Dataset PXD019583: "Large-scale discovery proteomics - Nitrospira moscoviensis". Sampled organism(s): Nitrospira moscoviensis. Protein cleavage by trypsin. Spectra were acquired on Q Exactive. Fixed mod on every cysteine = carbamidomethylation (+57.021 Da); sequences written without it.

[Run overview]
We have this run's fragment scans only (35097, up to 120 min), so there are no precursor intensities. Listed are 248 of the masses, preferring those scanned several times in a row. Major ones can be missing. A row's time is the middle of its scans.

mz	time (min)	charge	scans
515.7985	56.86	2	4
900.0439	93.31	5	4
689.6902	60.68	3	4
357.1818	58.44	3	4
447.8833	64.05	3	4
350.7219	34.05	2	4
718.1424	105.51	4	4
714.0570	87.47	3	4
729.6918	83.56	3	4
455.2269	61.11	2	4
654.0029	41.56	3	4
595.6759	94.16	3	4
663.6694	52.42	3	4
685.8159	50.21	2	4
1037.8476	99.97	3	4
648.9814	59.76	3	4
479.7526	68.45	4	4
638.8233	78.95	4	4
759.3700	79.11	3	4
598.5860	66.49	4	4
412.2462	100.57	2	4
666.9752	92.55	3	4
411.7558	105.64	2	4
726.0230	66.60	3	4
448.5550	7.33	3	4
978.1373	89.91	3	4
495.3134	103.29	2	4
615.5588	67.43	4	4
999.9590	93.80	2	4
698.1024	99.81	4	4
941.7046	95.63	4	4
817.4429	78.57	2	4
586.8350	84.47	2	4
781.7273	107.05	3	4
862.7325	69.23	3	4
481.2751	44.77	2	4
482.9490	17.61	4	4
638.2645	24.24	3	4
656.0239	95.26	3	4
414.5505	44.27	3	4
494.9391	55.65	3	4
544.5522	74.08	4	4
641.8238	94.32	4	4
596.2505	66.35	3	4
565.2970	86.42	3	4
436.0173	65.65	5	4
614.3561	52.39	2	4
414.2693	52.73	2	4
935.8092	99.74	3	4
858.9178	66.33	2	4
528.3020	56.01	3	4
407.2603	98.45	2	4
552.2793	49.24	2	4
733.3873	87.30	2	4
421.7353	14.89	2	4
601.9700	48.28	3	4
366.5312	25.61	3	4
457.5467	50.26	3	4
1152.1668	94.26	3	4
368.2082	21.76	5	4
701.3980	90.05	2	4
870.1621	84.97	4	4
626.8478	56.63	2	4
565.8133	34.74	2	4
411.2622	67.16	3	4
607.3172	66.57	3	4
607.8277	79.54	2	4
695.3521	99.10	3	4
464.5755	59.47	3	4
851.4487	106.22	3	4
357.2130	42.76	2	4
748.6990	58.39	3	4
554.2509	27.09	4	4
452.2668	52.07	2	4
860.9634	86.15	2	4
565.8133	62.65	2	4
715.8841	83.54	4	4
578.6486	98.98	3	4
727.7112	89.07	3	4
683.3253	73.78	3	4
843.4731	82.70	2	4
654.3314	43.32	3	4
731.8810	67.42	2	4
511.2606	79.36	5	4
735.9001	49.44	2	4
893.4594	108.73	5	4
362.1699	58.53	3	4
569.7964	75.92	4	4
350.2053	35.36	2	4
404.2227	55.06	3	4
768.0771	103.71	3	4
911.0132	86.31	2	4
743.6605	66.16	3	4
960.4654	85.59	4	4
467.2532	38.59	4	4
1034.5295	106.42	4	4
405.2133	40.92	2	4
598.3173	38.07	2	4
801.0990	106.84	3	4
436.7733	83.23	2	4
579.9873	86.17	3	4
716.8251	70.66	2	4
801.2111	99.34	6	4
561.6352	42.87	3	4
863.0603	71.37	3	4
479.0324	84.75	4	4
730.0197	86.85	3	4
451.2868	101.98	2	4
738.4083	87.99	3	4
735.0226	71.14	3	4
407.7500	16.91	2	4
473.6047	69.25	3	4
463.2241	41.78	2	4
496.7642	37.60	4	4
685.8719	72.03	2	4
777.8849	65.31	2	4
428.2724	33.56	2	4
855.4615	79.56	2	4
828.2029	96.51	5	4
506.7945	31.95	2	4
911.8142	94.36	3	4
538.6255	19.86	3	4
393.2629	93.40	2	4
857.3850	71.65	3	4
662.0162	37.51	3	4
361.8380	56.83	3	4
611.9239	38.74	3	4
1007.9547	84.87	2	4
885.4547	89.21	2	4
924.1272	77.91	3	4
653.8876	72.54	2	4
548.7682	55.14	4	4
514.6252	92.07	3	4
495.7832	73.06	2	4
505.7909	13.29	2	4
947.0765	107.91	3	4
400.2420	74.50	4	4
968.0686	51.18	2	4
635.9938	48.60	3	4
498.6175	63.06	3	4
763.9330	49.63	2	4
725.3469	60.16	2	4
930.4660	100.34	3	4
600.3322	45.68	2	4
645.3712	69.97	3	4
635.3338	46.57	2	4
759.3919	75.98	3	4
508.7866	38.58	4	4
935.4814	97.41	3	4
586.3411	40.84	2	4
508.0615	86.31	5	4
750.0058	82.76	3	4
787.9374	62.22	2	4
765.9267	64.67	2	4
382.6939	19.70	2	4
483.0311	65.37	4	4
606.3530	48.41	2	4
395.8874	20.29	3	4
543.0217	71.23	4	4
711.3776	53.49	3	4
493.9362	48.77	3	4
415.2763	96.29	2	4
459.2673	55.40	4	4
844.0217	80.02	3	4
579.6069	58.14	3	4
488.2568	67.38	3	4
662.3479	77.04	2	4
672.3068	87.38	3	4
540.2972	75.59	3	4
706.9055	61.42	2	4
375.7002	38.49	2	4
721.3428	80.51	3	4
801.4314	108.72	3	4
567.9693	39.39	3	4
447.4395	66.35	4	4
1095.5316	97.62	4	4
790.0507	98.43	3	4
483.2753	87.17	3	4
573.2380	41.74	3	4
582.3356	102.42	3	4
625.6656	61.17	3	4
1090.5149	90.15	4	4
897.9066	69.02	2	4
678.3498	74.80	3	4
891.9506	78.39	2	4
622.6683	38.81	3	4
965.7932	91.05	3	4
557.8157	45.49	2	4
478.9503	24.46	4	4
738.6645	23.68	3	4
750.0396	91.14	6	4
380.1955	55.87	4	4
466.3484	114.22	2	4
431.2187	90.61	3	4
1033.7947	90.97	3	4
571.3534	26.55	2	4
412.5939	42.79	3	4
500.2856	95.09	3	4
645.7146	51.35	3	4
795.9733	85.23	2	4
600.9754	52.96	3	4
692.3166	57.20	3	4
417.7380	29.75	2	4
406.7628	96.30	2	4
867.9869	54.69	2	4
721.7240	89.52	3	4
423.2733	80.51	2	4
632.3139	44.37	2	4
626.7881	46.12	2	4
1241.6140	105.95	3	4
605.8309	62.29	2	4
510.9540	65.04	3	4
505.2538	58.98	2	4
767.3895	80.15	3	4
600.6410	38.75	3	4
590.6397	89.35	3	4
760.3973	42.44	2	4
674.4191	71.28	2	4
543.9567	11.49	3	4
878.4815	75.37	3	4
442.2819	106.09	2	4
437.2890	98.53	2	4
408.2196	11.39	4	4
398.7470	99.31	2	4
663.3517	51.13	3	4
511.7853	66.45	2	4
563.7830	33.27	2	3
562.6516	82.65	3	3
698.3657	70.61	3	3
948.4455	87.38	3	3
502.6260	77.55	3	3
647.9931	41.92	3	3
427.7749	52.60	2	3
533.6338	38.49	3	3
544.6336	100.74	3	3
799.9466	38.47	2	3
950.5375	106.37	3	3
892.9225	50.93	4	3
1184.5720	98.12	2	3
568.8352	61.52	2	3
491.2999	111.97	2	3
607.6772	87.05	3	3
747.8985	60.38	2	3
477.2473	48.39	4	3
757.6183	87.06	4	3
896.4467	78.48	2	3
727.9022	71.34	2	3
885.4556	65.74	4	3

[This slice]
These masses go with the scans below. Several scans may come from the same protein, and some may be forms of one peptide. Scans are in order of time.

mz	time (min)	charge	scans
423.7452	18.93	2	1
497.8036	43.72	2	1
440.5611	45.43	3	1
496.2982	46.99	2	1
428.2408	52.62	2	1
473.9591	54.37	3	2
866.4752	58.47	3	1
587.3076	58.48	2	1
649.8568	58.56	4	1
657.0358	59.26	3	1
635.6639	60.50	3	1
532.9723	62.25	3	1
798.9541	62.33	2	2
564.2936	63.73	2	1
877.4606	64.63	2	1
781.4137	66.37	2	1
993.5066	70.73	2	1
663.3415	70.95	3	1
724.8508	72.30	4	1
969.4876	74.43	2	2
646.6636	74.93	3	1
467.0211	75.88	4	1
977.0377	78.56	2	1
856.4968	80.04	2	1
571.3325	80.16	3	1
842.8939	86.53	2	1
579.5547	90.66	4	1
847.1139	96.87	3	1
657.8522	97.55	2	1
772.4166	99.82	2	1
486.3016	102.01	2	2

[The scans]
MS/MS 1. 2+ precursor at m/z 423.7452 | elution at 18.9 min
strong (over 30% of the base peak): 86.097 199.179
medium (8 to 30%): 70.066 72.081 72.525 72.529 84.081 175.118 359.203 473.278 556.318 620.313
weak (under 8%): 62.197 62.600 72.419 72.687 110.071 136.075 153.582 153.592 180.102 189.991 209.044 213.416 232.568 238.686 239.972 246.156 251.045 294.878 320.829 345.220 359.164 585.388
First choice: LLM[Oxidation]QVAR (99%)
Fragment matches:
mz,ion
86.097,imm. L/I
199.179,a2
556.318,y5-CH4SO
620.313,y5
473.278,y4
175.118,y1
72.081,imm. V
246.156,y2
345.220,y3

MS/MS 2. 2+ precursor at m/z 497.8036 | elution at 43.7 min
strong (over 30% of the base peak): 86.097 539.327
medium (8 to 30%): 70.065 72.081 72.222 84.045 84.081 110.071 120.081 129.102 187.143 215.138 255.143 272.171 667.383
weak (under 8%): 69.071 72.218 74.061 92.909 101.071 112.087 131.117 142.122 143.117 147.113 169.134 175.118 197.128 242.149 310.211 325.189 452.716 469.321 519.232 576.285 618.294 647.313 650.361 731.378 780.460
First choice: ITIQPGLPR (99%)
Fragment matches:
mz,ion
86.097,imm. L/I
539.327,y5
70.065,imm. P
187.143,a2
215.138,b2
255.143,y2-NH3
84.045,imm. Q-NH3
667.383,y6
272.171,y2
101.071,imm. Q
197.128,b2-H2O
175.118,y1
780.460,y7
650.361,y6-NH3
242.149,internal IQ
310.211,b3-H2O
112.087,imm. R-NH3
74.061,imm. T

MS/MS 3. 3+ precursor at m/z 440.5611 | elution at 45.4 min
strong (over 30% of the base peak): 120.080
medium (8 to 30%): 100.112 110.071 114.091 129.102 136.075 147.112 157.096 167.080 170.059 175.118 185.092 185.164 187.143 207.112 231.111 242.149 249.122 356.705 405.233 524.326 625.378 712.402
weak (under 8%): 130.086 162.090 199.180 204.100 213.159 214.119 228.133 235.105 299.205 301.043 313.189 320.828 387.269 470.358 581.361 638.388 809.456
First choice: EFFSPSTHVIR (99%)
Fragment matches:
mz,ion
120.080,imm. F
110.071,imm. H
175.118,y1
405.233,y7^2
207.112,internal FS-CO
712.402,y6
185.164,internal VI-CO
356.705,y6^2
249.122,a2
625.378,y5
185.092,internal SP
167.080,internal SP-H2O
157.096,internal SP-CO
524.326,y4
313.189,y5^2
213.159,internal VI
387.269,y3
809.456,y7
235.105,internal FS

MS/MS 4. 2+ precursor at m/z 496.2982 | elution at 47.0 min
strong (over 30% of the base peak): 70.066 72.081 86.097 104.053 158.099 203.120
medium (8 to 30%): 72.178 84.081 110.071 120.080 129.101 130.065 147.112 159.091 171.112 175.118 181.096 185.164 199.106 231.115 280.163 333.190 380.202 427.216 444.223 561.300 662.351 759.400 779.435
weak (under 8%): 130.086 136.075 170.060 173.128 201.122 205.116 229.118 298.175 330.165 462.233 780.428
First choice: IVTNYLIR (90%)
Fragment matches:
mz,ion
86.097,imm. L/I
72.081,imm. V
185.164,a2
779.435,y6
175.118,y1
136.075,imm. Y
Looks chimeric with: MVPTVEWK (2+), giving y1 147.112, b2 231.115, y2 333.190, y3 462.233, y4 561.300, y5 662.351, y6 759.400

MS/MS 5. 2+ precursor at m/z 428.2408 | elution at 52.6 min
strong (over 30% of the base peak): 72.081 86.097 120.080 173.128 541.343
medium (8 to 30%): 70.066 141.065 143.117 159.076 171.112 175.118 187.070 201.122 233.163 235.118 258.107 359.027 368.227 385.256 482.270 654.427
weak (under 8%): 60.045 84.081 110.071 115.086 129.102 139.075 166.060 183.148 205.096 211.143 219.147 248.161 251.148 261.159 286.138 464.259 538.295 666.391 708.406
First choice: FGLYSIR (90%)
Fragment matches:
mz,ion
86.097,imm. L/I
120.080,imm. F
175.118,y1
60.045,imm. S
538.295,y4
708.406,y6
205.096,b2

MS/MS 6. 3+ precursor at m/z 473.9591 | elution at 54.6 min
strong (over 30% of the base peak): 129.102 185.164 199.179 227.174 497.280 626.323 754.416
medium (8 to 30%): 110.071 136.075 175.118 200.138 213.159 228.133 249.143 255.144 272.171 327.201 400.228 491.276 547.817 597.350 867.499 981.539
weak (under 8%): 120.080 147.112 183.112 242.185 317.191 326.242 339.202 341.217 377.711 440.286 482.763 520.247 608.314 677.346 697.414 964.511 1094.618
First choice: LLVLNLKEPGAPR (99%)
Fragment matches:
mz,ion
497.280,y5
199.179,a2
185.164,internal LV-CO
754.416,y7
227.174,b2
626.323,y6
228.133,internal LN
213.159,internal LV
327.201,internal VLN
491.276,y9^2
547.817,y10^2
981.539,y9
200.138,internal LN-CO
867.499,y8
597.350,y11^2
255.144,y2-NH3
272.171,y2
400.228,y4
175.118,y1
249.143,y5^2
242.185,internal LK
440.286,internal LVLN
377.711,y7^2
482.763,y9-NH3^2
608.314,y6-H2O
1094.618,y10
326.242,b3
964.511,y9-NH3
341.217,internal LNL

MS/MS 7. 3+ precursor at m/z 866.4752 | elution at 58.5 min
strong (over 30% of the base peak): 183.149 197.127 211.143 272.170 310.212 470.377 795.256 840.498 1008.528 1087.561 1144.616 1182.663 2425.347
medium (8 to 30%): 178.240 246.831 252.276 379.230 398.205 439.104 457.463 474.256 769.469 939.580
First choice: LPVLSAPAGQTELHGDAVAGAAPGLKR with an M+1 precursor (90%)
Fragment matches:
mz,ion
1008.528,y21^2
310.212,b3
197.127,internal PV
211.143,b2
1182.663,y13
1087.561,y23^2
840.498,y9
183.149,a2
939.580,y10
769.469,y8

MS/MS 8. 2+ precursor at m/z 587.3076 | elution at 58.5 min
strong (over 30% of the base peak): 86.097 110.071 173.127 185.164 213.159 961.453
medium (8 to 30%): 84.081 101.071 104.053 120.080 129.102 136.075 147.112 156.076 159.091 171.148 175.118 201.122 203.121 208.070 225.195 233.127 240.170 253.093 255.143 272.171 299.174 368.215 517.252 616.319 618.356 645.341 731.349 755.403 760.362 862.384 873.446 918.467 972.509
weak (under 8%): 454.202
First choice: IVVMDVNMPR (99%)
Fragment matches:
mz,ion
86.097,imm. L/I
185.164,a2
213.159,b2
961.453,y8
862.384,y7
616.319,y5
175.118,y1
731.349,y6
272.171,y2
104.053,imm. M
255.143,y2-NH3
517.252,y4

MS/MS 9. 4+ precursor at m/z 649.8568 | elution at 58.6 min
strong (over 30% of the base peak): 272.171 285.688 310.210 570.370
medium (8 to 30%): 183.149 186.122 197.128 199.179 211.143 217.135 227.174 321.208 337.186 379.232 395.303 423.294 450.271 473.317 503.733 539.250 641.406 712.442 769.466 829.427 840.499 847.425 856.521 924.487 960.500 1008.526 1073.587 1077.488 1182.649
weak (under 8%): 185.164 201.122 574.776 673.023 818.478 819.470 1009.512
First choice: LPVLSAPAGQTELHGDAVAGAAPGLKR (99%)
Fragment matches:
mz,ion
570.370,y5
285.688,y5^2
310.210,b3
769.466,y8
211.143,b2
840.499,y9
197.128,internal PV
183.149,a2
641.406,y6
473.317,y4
1008.526,y21^2
1182.649,y13
423.294,b4
829.427,b17^2
321.208,y6^2
712.442,y7
924.487,y19^2
201.122,internal LS

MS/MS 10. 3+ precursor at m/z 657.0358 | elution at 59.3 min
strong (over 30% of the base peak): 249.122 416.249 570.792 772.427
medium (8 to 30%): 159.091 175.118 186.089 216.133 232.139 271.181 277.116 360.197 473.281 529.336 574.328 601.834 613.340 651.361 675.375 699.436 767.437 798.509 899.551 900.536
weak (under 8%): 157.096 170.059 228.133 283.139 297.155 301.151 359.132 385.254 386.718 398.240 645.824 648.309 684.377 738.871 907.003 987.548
First choice: RPVVVTDLAQYADRPIR (90%)
Fragment matches:
mz,ion
175.118,y1
271.181,y4^2
767.437,b7
651.361,precursor-NH3^3
601.834,y10^2
385.254,y3
907.003,y16^2
Looks chimeric with: VGGSLTVGILPTAK (2+), giving b2 157.096, b4 301.151, y4 416.249, y5 529.336, y7 699.436, y8 798.509, y9 899.551

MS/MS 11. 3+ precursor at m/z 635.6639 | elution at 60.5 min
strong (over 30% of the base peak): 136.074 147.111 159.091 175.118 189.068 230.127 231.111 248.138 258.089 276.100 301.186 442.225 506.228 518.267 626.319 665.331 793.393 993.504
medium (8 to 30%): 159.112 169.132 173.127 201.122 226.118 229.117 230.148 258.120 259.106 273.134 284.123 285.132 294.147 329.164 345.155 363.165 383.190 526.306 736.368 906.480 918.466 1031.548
First choice: MGSVVEATVLANVKPDM[Oxidation]K (90%)
Fragment matches:
mz,ion
506.228,y4
258.089,b3-H2O
147.111,y1
189.068,b2
442.225,y4-CH4SO
276.100,b3
294.147,y2
918.466,y8
1031.548,y9
230.148,y2-CH4SO
Looks chimeric with: QFSIGAFGTAGGR (2+), giving y1 175.118, b3 363.165, y6 518.267, y7 665.331, y8 736.368, y9 793.393, y10 906.480, y11 993.504

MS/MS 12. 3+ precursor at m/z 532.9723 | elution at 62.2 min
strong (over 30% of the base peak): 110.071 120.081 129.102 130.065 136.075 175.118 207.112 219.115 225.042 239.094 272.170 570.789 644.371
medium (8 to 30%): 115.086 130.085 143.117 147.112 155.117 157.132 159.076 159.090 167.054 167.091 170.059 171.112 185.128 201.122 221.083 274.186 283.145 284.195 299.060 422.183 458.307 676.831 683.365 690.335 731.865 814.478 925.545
First choice: VALVTGGNAGIGEAIVR (90%)
Fragment matches:
mz,ion
644.371,y6
175.118,y1
171.112,b2
458.307,y4
143.117,a2
814.478,y8
284.195,b3
274.186,y2

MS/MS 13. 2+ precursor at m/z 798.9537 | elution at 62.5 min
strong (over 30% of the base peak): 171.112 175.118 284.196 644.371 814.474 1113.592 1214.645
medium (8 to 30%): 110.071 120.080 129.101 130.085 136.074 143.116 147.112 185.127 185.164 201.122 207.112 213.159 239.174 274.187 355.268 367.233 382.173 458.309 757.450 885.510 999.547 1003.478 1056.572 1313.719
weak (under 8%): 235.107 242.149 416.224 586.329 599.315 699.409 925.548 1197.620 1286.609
The same neutral mass as scan 12, at another charge and at about the same time. The peaks in common include scan 12's b2, b3, y1, y2, y4, y6 and y8.
First choice: VALVTGGNAGIGEAIVR (99%)
Fragment matches:
mz,ion
284.196,b3
1214.645,y13
171.112,b2
1113.592,y12
814.474,y8
644.371,y6
175.118,y1
185.164,internal LV-CO
1056.572,y11
1313.719,y14
458.309,y4
185.127,internal AL
143.116,a2
201.122,internal VT
213.159,internal LV
885.510,y9
999.547,y10
757.450,y7
274.187,y2
1197.620,y13-NH3
242.149,internal AGI
599.315,y13-NH3^2

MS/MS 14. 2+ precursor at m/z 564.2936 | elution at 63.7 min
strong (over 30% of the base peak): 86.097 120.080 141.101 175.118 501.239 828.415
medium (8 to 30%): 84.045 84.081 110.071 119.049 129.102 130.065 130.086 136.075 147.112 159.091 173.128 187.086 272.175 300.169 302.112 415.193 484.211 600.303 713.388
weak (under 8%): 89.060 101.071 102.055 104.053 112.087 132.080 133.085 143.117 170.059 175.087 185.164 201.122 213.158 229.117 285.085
First choice: LWDLVPNDR (99%)
Fragment matches:
mz,ion
86.097,imm. L/I
501.239,y4
175.118,y1
828.415,y7
272.175,a2
713.388,y6
159.091,imm. W
415.193,b3
484.211,y4-NH3
600.303,y5
300.169,b2
302.112,internal WD
229.117,internal DL
185.164,internal LV-CO
201.122,internal DL-CO
112.087,imm. R-NH3
213.158,internal LV

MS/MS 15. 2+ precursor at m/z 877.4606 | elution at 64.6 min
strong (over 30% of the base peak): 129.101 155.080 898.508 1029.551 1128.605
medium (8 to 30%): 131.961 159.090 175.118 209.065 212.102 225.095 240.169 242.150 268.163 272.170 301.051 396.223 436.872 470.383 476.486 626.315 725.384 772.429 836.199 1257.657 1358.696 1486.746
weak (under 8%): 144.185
First choice: PGIQTEVMPGLAAGSVAR (90%)
Fragment matches:
mz,ion
898.508,y10
1029.551,y11
1128.605,y12
155.080,b2
1257.657,y13
1358.696,y14
268.163,b3
240.169,a3
175.118,y1
396.223,b4
626.315,b6
1486.746,y15
725.384,b7
242.150,internal IQ

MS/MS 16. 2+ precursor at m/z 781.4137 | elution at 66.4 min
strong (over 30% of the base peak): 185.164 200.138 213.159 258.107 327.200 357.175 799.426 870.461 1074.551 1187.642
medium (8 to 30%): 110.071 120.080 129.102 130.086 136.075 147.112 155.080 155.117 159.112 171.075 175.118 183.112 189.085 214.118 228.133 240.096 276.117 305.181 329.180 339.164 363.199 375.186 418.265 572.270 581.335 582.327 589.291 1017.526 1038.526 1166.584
First choice: STSVIGFAPLPETSR (99%)
Fragment matches:
mz,ion
185.164,internal VI-CO
1074.551,y10
799.426,y7
258.107,b3-H2O
213.159,internal VI
357.175,b4-H2O
1187.642,y11
870.461,y8
120.080,imm. F
589.291,y5
375.186,b4
175.118,y1
1017.526,y9
189.085,b2
171.075,b2-H2O
276.117,b3
363.199,y3
572.270,y5-NH3

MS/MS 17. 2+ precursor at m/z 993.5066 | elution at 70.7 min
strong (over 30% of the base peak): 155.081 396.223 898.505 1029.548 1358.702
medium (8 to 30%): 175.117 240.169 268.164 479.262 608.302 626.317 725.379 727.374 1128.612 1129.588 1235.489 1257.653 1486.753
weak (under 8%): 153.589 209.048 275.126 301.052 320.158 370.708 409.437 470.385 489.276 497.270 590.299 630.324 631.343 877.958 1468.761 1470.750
Compared with scan 15, this peptide measures about 232.09 Da heavier. Shared peaks include that scan's y1, y10, y11, y12, y13, y14 and y15.
First choice: MTPGIQTEVMPGLAAGSVAR (90%)
Fragment matches:
mz,ion
898.505,y10
1029.548,y11
1358.702,y14
155.081,internal PG
396.223,internal PGIQ
1128.612,y12
1486.753,y15
268.164,internal PGI
1257.653,y13
175.117,y1
631.343,y7
1468.761,y15-H2O
497.270,internal PGIQT
489.276,y5

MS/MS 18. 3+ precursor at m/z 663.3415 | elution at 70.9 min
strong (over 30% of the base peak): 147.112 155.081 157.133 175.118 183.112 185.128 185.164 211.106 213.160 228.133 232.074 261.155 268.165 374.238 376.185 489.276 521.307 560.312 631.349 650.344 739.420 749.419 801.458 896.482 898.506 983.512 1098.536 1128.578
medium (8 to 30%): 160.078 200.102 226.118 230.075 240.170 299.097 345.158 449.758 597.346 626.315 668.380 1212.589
First choice: MTPGIQTEVMPGLAAGSVAR with an M+2 precursor (90%)
Fragment matches:
mz,ion
898.506,y10
631.349,y7
560.312,y6
175.118,y1
489.276,y5
268.165,internal PGI
801.458,y9
449.758,y10^2
200.102,internal AAG
626.315,internal PGIQTE

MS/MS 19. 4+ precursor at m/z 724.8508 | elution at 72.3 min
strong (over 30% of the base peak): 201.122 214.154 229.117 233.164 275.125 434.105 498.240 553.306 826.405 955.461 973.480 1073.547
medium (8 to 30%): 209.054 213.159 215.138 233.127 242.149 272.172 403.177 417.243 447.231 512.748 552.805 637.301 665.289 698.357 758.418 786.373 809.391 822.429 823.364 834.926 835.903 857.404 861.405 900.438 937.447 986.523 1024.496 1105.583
First choice: QLLDFSQQHQPEFSHSDINQVIER with an M+1 precursor (50%); else QLLDFSQQHQ[Deamidated]PEFSHSDINQVIER (20%); else QLLDFSQ[Deamidated]QHQPEFSHSDINQVIER (10%); else QLLDFSQQ[Deamidated]HQPEFSHSDINQVIER (10%)
Either deamidation, or the instrument picked a heavier isotope.
Fragment matches (top candidate):
mz,ion
955.461,b16^2
1073.547,y9
214.154,a2
758.418,y6
637.301,b16^3
809.391,y20^3
986.523,y8
417.243,y3
835.903,y14^2
242.149,b2

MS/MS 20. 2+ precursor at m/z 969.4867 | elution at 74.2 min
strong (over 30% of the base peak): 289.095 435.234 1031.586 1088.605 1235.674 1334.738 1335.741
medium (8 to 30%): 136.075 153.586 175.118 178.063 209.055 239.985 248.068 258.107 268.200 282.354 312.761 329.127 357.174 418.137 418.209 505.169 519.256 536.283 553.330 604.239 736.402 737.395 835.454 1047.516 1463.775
First choice: VSCQEVFGPVVTVTPYR (99%)
Fragment matches:
mz,ion
1235.674,y11
1088.605,y10
1031.586,y9
1335.741,y12 iso1
289.095,internal CQ
1334.738,y12
435.234,y3
418.137,internal CQE
604.239,b5
736.402,y6
1463.775,y13
175.118,y1
536.283,y4
258.107,internal QE
329.127,b3-H2O
505.169,internal SCQE
357.174,internal QEV
248.068,internal SC
835.454,y7
136.075,imm. Y
418.209,y3-NH3
519.256,y4-NH3

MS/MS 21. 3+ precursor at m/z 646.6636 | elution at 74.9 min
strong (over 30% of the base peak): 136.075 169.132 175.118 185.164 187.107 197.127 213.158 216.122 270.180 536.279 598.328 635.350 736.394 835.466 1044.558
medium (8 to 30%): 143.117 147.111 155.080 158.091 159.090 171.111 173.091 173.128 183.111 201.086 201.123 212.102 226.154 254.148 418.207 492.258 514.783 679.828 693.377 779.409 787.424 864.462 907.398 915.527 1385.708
Same neutral mass as scan 20, at another charge. Recurring here: scan 20's y1, y4, y6 and y7.
First choice: VSCQEVFGPVVTVTPYR (90%)
Fragment matches:
mz,ion
736.394,y6
175.118,y1
835.466,y7
536.279,y4
136.075,imm. Y
635.350,y5
187.107,b2
254.148,internal GPV
158.091,y1-NH3
787.424,y14-H2O^2
418.207,y3-NH3
907.398,b8

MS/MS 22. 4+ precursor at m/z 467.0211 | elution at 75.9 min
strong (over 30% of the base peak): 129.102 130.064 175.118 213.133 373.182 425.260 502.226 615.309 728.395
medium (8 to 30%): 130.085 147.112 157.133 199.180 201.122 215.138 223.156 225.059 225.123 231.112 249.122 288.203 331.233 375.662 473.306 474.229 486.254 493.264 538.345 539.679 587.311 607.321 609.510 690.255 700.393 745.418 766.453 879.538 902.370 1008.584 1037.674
First choice: RTDELLKELDLLHIR with an M+1 precursor (99%)
Fragment matches:
mz,ion
425.260,y3
502.226,b4
175.118,y1
213.133,y3^2
373.182,b3
728.395,b6
615.309,b5
288.203,y2
766.453,y6
607.321,b10^2
700.393,a6
538.345,y4
587.311,a5
1008.584,y8
879.538,y7
486.254,internal KELD
493.264,b8^2
474.229,a4

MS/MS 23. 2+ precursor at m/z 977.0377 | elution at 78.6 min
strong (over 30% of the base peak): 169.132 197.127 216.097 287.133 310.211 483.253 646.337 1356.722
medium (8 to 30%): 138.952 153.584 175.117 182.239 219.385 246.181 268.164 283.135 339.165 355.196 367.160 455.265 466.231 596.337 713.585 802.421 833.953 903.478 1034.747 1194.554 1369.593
First choice: TNAPVIPVSAVTGVGLDDVK with an M+1 precursor (90%)
Fragment matches:
mz,ion
1356.722,y14
197.127,internal PV
216.097,b2
169.132,internal PV-CO
646.337,y6
483.253,b5
287.133,b3
310.211,internal PVI
802.421,y8
355.196,internal PVSA
268.164,internal APV
903.478,y9
466.231,b5-NH3
596.337,b6
367.160,b4-NH3
246.181,y2

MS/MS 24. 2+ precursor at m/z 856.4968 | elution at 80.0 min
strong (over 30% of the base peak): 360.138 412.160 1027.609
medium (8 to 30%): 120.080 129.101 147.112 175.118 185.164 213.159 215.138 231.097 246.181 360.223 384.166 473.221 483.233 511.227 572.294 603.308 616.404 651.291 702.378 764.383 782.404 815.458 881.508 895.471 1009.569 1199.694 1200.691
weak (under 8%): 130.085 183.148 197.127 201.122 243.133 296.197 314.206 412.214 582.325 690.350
First choice: LVTEEIPGSGIGLSIVK (90%)
Fragment matches:
mz,ion
1027.609,y11
360.138,internal TEE
185.164,a2
213.159,b2
147.112,y1
473.221,internal TEEI
129.101,y1-H2O
572.294,b5
246.181,y2
616.404,y6
412.214,internal PGSGI
130.085,y1-NH3
296.197,b3-H2O
314.206,b3

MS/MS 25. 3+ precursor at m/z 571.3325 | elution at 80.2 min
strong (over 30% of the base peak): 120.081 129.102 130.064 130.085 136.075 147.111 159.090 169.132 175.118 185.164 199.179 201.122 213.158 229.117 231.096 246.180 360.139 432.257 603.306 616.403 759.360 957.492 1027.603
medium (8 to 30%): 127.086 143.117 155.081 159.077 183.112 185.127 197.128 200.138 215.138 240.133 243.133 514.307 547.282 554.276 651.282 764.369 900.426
Same neutral mass as scan 24, at another charge and at about the same time. The peaks in common include scan 24's b2, y1, y2, y6 and y11.
First choice: LVTEEIPGSGIGLSIVK (90%)
Fragment matches:
mz,ion
129.102,y1-H2O
185.164,a2
360.139,internal TEE
147.111,y1
616.403,y6
130.085,y1-NH3
213.158,b2
1027.603,y11
246.180,y2
215.138,y4-NH3^2
554.276,b5-H2O
514.307,y11^2

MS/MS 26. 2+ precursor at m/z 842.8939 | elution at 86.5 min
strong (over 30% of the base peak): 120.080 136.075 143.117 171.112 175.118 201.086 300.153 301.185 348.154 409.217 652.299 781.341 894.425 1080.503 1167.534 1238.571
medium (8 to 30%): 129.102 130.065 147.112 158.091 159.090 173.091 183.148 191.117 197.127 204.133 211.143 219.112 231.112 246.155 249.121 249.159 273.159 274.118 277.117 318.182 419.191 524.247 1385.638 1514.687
First choice: VAEFASWLEQDYAR (90%)
Fragment matches:
mz,ion
171.112,b2
1167.534,y9
894.425,y7
300.153,b3
409.217,y3
781.341,y6
120.080,imm. F
143.117,a2
1238.571,y10
1080.503,y8
175.118,y1
136.075,imm. Y
348.154,internal AEF
201.086,internal AE
652.299,y5
249.121,internal EF-CO
1385.638,y11
277.117,internal EF
219.112,internal FA
159.090,imm. W
246.155,y2
419.191,internal AEFA
524.247,y4
191.117,internal FA-CO
274.118,internal SW
1514.687,y12
158.091,y1-NH3
173.091,internal AE-CO

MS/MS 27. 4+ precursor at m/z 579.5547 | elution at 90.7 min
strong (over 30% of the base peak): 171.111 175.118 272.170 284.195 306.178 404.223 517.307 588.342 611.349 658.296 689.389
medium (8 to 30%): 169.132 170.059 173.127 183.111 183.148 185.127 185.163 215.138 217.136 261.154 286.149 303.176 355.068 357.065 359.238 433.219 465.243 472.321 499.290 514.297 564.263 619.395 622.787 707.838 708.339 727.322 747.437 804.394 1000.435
First choice: GILMDEFKHEDVLVTALTQR (99%)
Fragment matches:
mz,ion
404.223,y3
517.307,y4
175.118,y1
588.342,y5
689.389,y6
284.195,b3
171.111,b2
658.296,b11^2
708.339,b12^2 iso1
303.176,y2
215.138,internal LT
707.838,b12^2
286.149,y2-NH3
185.127,internal AL

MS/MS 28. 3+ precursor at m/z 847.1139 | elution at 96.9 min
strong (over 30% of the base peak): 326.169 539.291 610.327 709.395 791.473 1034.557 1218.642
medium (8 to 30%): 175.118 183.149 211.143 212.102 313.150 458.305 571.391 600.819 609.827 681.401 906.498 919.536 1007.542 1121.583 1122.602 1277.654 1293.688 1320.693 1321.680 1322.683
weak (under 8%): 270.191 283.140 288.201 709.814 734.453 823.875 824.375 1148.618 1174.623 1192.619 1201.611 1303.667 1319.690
First choice: RIPGDAVPLDWTPNTDGYLGILR (99%)
Fragment matches:
mz,ion
1218.642,y11
1034.557,b10
709.395,b7
791.473,y7
326.169,internal PLD
539.291,b5
610.327,b6
681.401,a7
212.102,internal PN
1007.542,y9
906.498,y8
1121.583,y10
609.827,y11^2
1322.683,b12 iso1
458.305,y4
571.391,y5
175.118,y1
183.149,internal IP-CO
1293.688,a12
600.819,y11-H2O^2
919.536,b9
1321.680,b12
211.143,internal IP
1320.693,y12 iso1
313.150,internal TPN
288.201,y2
1303.667,b12-H2O
1319.690,y12
1201.611,y11-NH3
734.453,y6
270.191,b2

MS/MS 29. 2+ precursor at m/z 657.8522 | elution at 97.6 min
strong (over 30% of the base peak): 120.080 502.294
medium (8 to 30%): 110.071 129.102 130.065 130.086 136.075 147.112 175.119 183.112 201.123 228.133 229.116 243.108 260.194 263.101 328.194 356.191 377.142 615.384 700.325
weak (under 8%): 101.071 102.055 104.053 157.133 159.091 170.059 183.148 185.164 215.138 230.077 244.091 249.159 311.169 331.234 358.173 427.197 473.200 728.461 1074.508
First choice: [Gln->pyro-Glu]-QVFDNLIGNAIK (99%)
Fragment matches:
mz,ion
120.080,imm. F
502.294,y5
377.142,internal FDN
615.384,y6
147.112,y1
129.102,y1-H2O
243.108,internal GNA
183.112,a2
700.325,b6
356.191,internal IGNA
263.101,internal FD
130.086,y1-NH3
260.194,y2
228.133,internal NL
230.077,internal DN
101.071,imm. Q
728.461,y7
331.234,y3
473.200,b4
358.173,b3

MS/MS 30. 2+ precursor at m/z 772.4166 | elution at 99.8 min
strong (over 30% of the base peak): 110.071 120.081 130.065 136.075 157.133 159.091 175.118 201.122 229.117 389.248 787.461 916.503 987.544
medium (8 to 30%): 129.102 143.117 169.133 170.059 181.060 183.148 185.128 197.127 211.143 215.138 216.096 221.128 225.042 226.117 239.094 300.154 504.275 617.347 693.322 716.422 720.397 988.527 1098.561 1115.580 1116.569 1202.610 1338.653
First choice: IDLSQAEAVLDTIR (99%)
Fragment matches:
mz,ion
987.544,y9
229.117,b2
916.503,y8
175.118,y1
389.248,y3
787.461,y7
201.122,a2
716.422,y6
1098.561,y10-NH3
504.275,y4
300.154,internal EAV

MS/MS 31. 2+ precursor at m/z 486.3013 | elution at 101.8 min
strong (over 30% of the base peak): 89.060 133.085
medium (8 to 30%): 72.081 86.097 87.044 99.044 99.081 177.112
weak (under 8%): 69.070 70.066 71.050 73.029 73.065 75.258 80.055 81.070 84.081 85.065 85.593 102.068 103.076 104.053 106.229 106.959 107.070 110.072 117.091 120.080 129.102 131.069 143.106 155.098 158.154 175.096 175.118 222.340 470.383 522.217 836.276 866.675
First choice: unidentified

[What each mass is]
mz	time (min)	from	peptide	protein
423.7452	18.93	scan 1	LLM[Oxidation]QVAR	NAD-dependent aldehyde dehydrogenase (A0A0K2GIB6)
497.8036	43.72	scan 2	ITIQPGLPR	histidine kinase (A0A0K2GJ87)
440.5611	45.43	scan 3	EFFSPSTHVIR	histidine kinase (A0A0K2GHQ3)
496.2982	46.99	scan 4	IVTNYLIR	histidine kinase (A0A0K2GGD8)
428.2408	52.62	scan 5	FGLYSIR	Nitrogen regulation protein B (A0A0K2GFC7)
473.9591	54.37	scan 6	LLVLNLKEPGAPR	NAD-dependent aldehyde dehydrogenase (A0A0K2GIB6)
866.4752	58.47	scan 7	LPVLSAPAGQTELHGDAVAGAAPGLKR with an M+1 precursor	histidine kinase (A0A0K2GJ87)
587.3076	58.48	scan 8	IVVMDVNMPR	Nitrogen regulation protein B (A0A0K2GFC7)
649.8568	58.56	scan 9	LPVLSAPAGQTELHGDAVAGAAPGLKR	histidine kinase (A0A0K2GJ87)
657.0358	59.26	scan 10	RPVVVTDLAQYADRPIR	histidine kinase (A0A0K2GJ87)
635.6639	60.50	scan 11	MGSVVEATVLANVKPDM[Oxidation]K	NAD-dependent aldehyde dehydrogenase (A0A0K2GIB6)
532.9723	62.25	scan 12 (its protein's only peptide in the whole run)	VALVTGGNAGIGEAIVR	fabG (rests on one peptide)
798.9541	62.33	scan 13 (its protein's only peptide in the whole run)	VALVTGGNAGIGEAIVR	fabG (rests on one peptide)
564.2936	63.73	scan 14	LWDLVPNDR	histidine kinase (A0A0K2GGD8)
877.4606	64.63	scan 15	PGIQTEVMPGLAAGSVAR	lptB
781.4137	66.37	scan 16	STSVIGFAPLPETSR	histidine kinase (A0A0K2GHQ3)
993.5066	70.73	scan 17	MTPGIQTEVMPGLAAGSVAR	lptB
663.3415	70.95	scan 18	MTPGIQTEVMPGLAAGSVAR with an M+2 precursor	lptB
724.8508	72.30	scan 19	QLLDFSQQHQPEFSHSDINQVIER with an M+1 precursor (uncertain)	histidine kinase (A0A0K2GGD8)
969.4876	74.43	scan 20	VSCQEVFGPVVTVTPYR	NAD-dependent aldehyde dehydrogenase (A0A0K2GIB6)
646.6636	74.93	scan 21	VSCQEVFGPVVTVTPYR	NAD-dependent aldehyde dehydrogenase (A0A0K2GIB6)
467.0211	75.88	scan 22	RTDELLKELDLLHIR with an M+1 precursor	lptB
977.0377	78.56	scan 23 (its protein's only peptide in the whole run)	TNAPVIPVSAVTGVGLDDVK with an M+1 precursor	trmE (rests on one peptide)
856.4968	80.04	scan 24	LVTEEIPGSGIGLSIVK	histidine kinase (A0A0K2GJ87)
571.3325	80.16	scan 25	LVTEEIPGSGIGLSIVK	histidine kinase (A0A0K2GJ87)
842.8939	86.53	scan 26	VAEFASWLEQDYAR	histidine kinase (A0A0K2GJ87)
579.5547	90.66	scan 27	GILMDEFKHEDVLVTALTQR	Rubrerythrin diiron-binding domain-containing protein (A0A0K2G951)
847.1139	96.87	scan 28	RIPGDAVPLDWTPNTDGYLGILR	NAD-dependent aldehyde dehydrogenase (A0A0K2GIB6)
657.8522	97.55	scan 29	[Gln->pyro-Glu]-QVFDNLIGNAIK	histidine kinase (A0A0K2GJ87)
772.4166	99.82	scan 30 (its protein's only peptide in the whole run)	IDLSQAEAVLDTIR	trmE (rests on one peptide)
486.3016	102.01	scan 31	unknown	-

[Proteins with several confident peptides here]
- Scans 1, 6, 11, 20, 21 and 28: 5 peptides of NAD-dependent aldehyde dehydrogenase (NITMOv2_4299, A0A0K2GIB6). These scans cover residues 117-139, 302-308, 354-388 and 468-480 of its 480 residues.
- Scans 2, 7, 9, 10, 24, 25, 26 and 29: 6 peptides of histidine kinase (NITMOv2_4540, A0A0K2GJ87). These scans cover residues 346-362, 458-471, 538-546, 556-567, 614-630 and 656-682 of its 685 residues.
- Scans 3 and 16: 2 peptides of histidine kinase (NITMOv2_4093, A0A0K2GHQ3). These scans cover residues 241-251 and 307-321 of its 830 residues.
- Scans 4, 14 and 19: 3 peptides of histidine kinase (NITMOv2_3631, A0A0K2GGD8). These scans cover residues 126-133, 467-475 and 890-913 of its 1059 residues.
- Scans 5 and 8: 2 peptides of Nitrogen regulation protein B (NITMOv2_3261, A0A0K2GFC7). These scans cover residues 350-356 and 476-485 of its 551 residues.
- Scans 15, 17, 18 and 22: 3 peptides of Putative lipopolysaccharide transport protein B: ATP-binding component of ABC superfamily (lptB, A0A0K2G9P8). These scans cover residues 1-20 and 136-150 of its 260 residues.
- Scans 23 and 30: 2 peptides of tRNA modification GTPase MnmE (trmE, A0A0K2G715). These scans cover residues 139-152 and 369-388 of its 475 residues.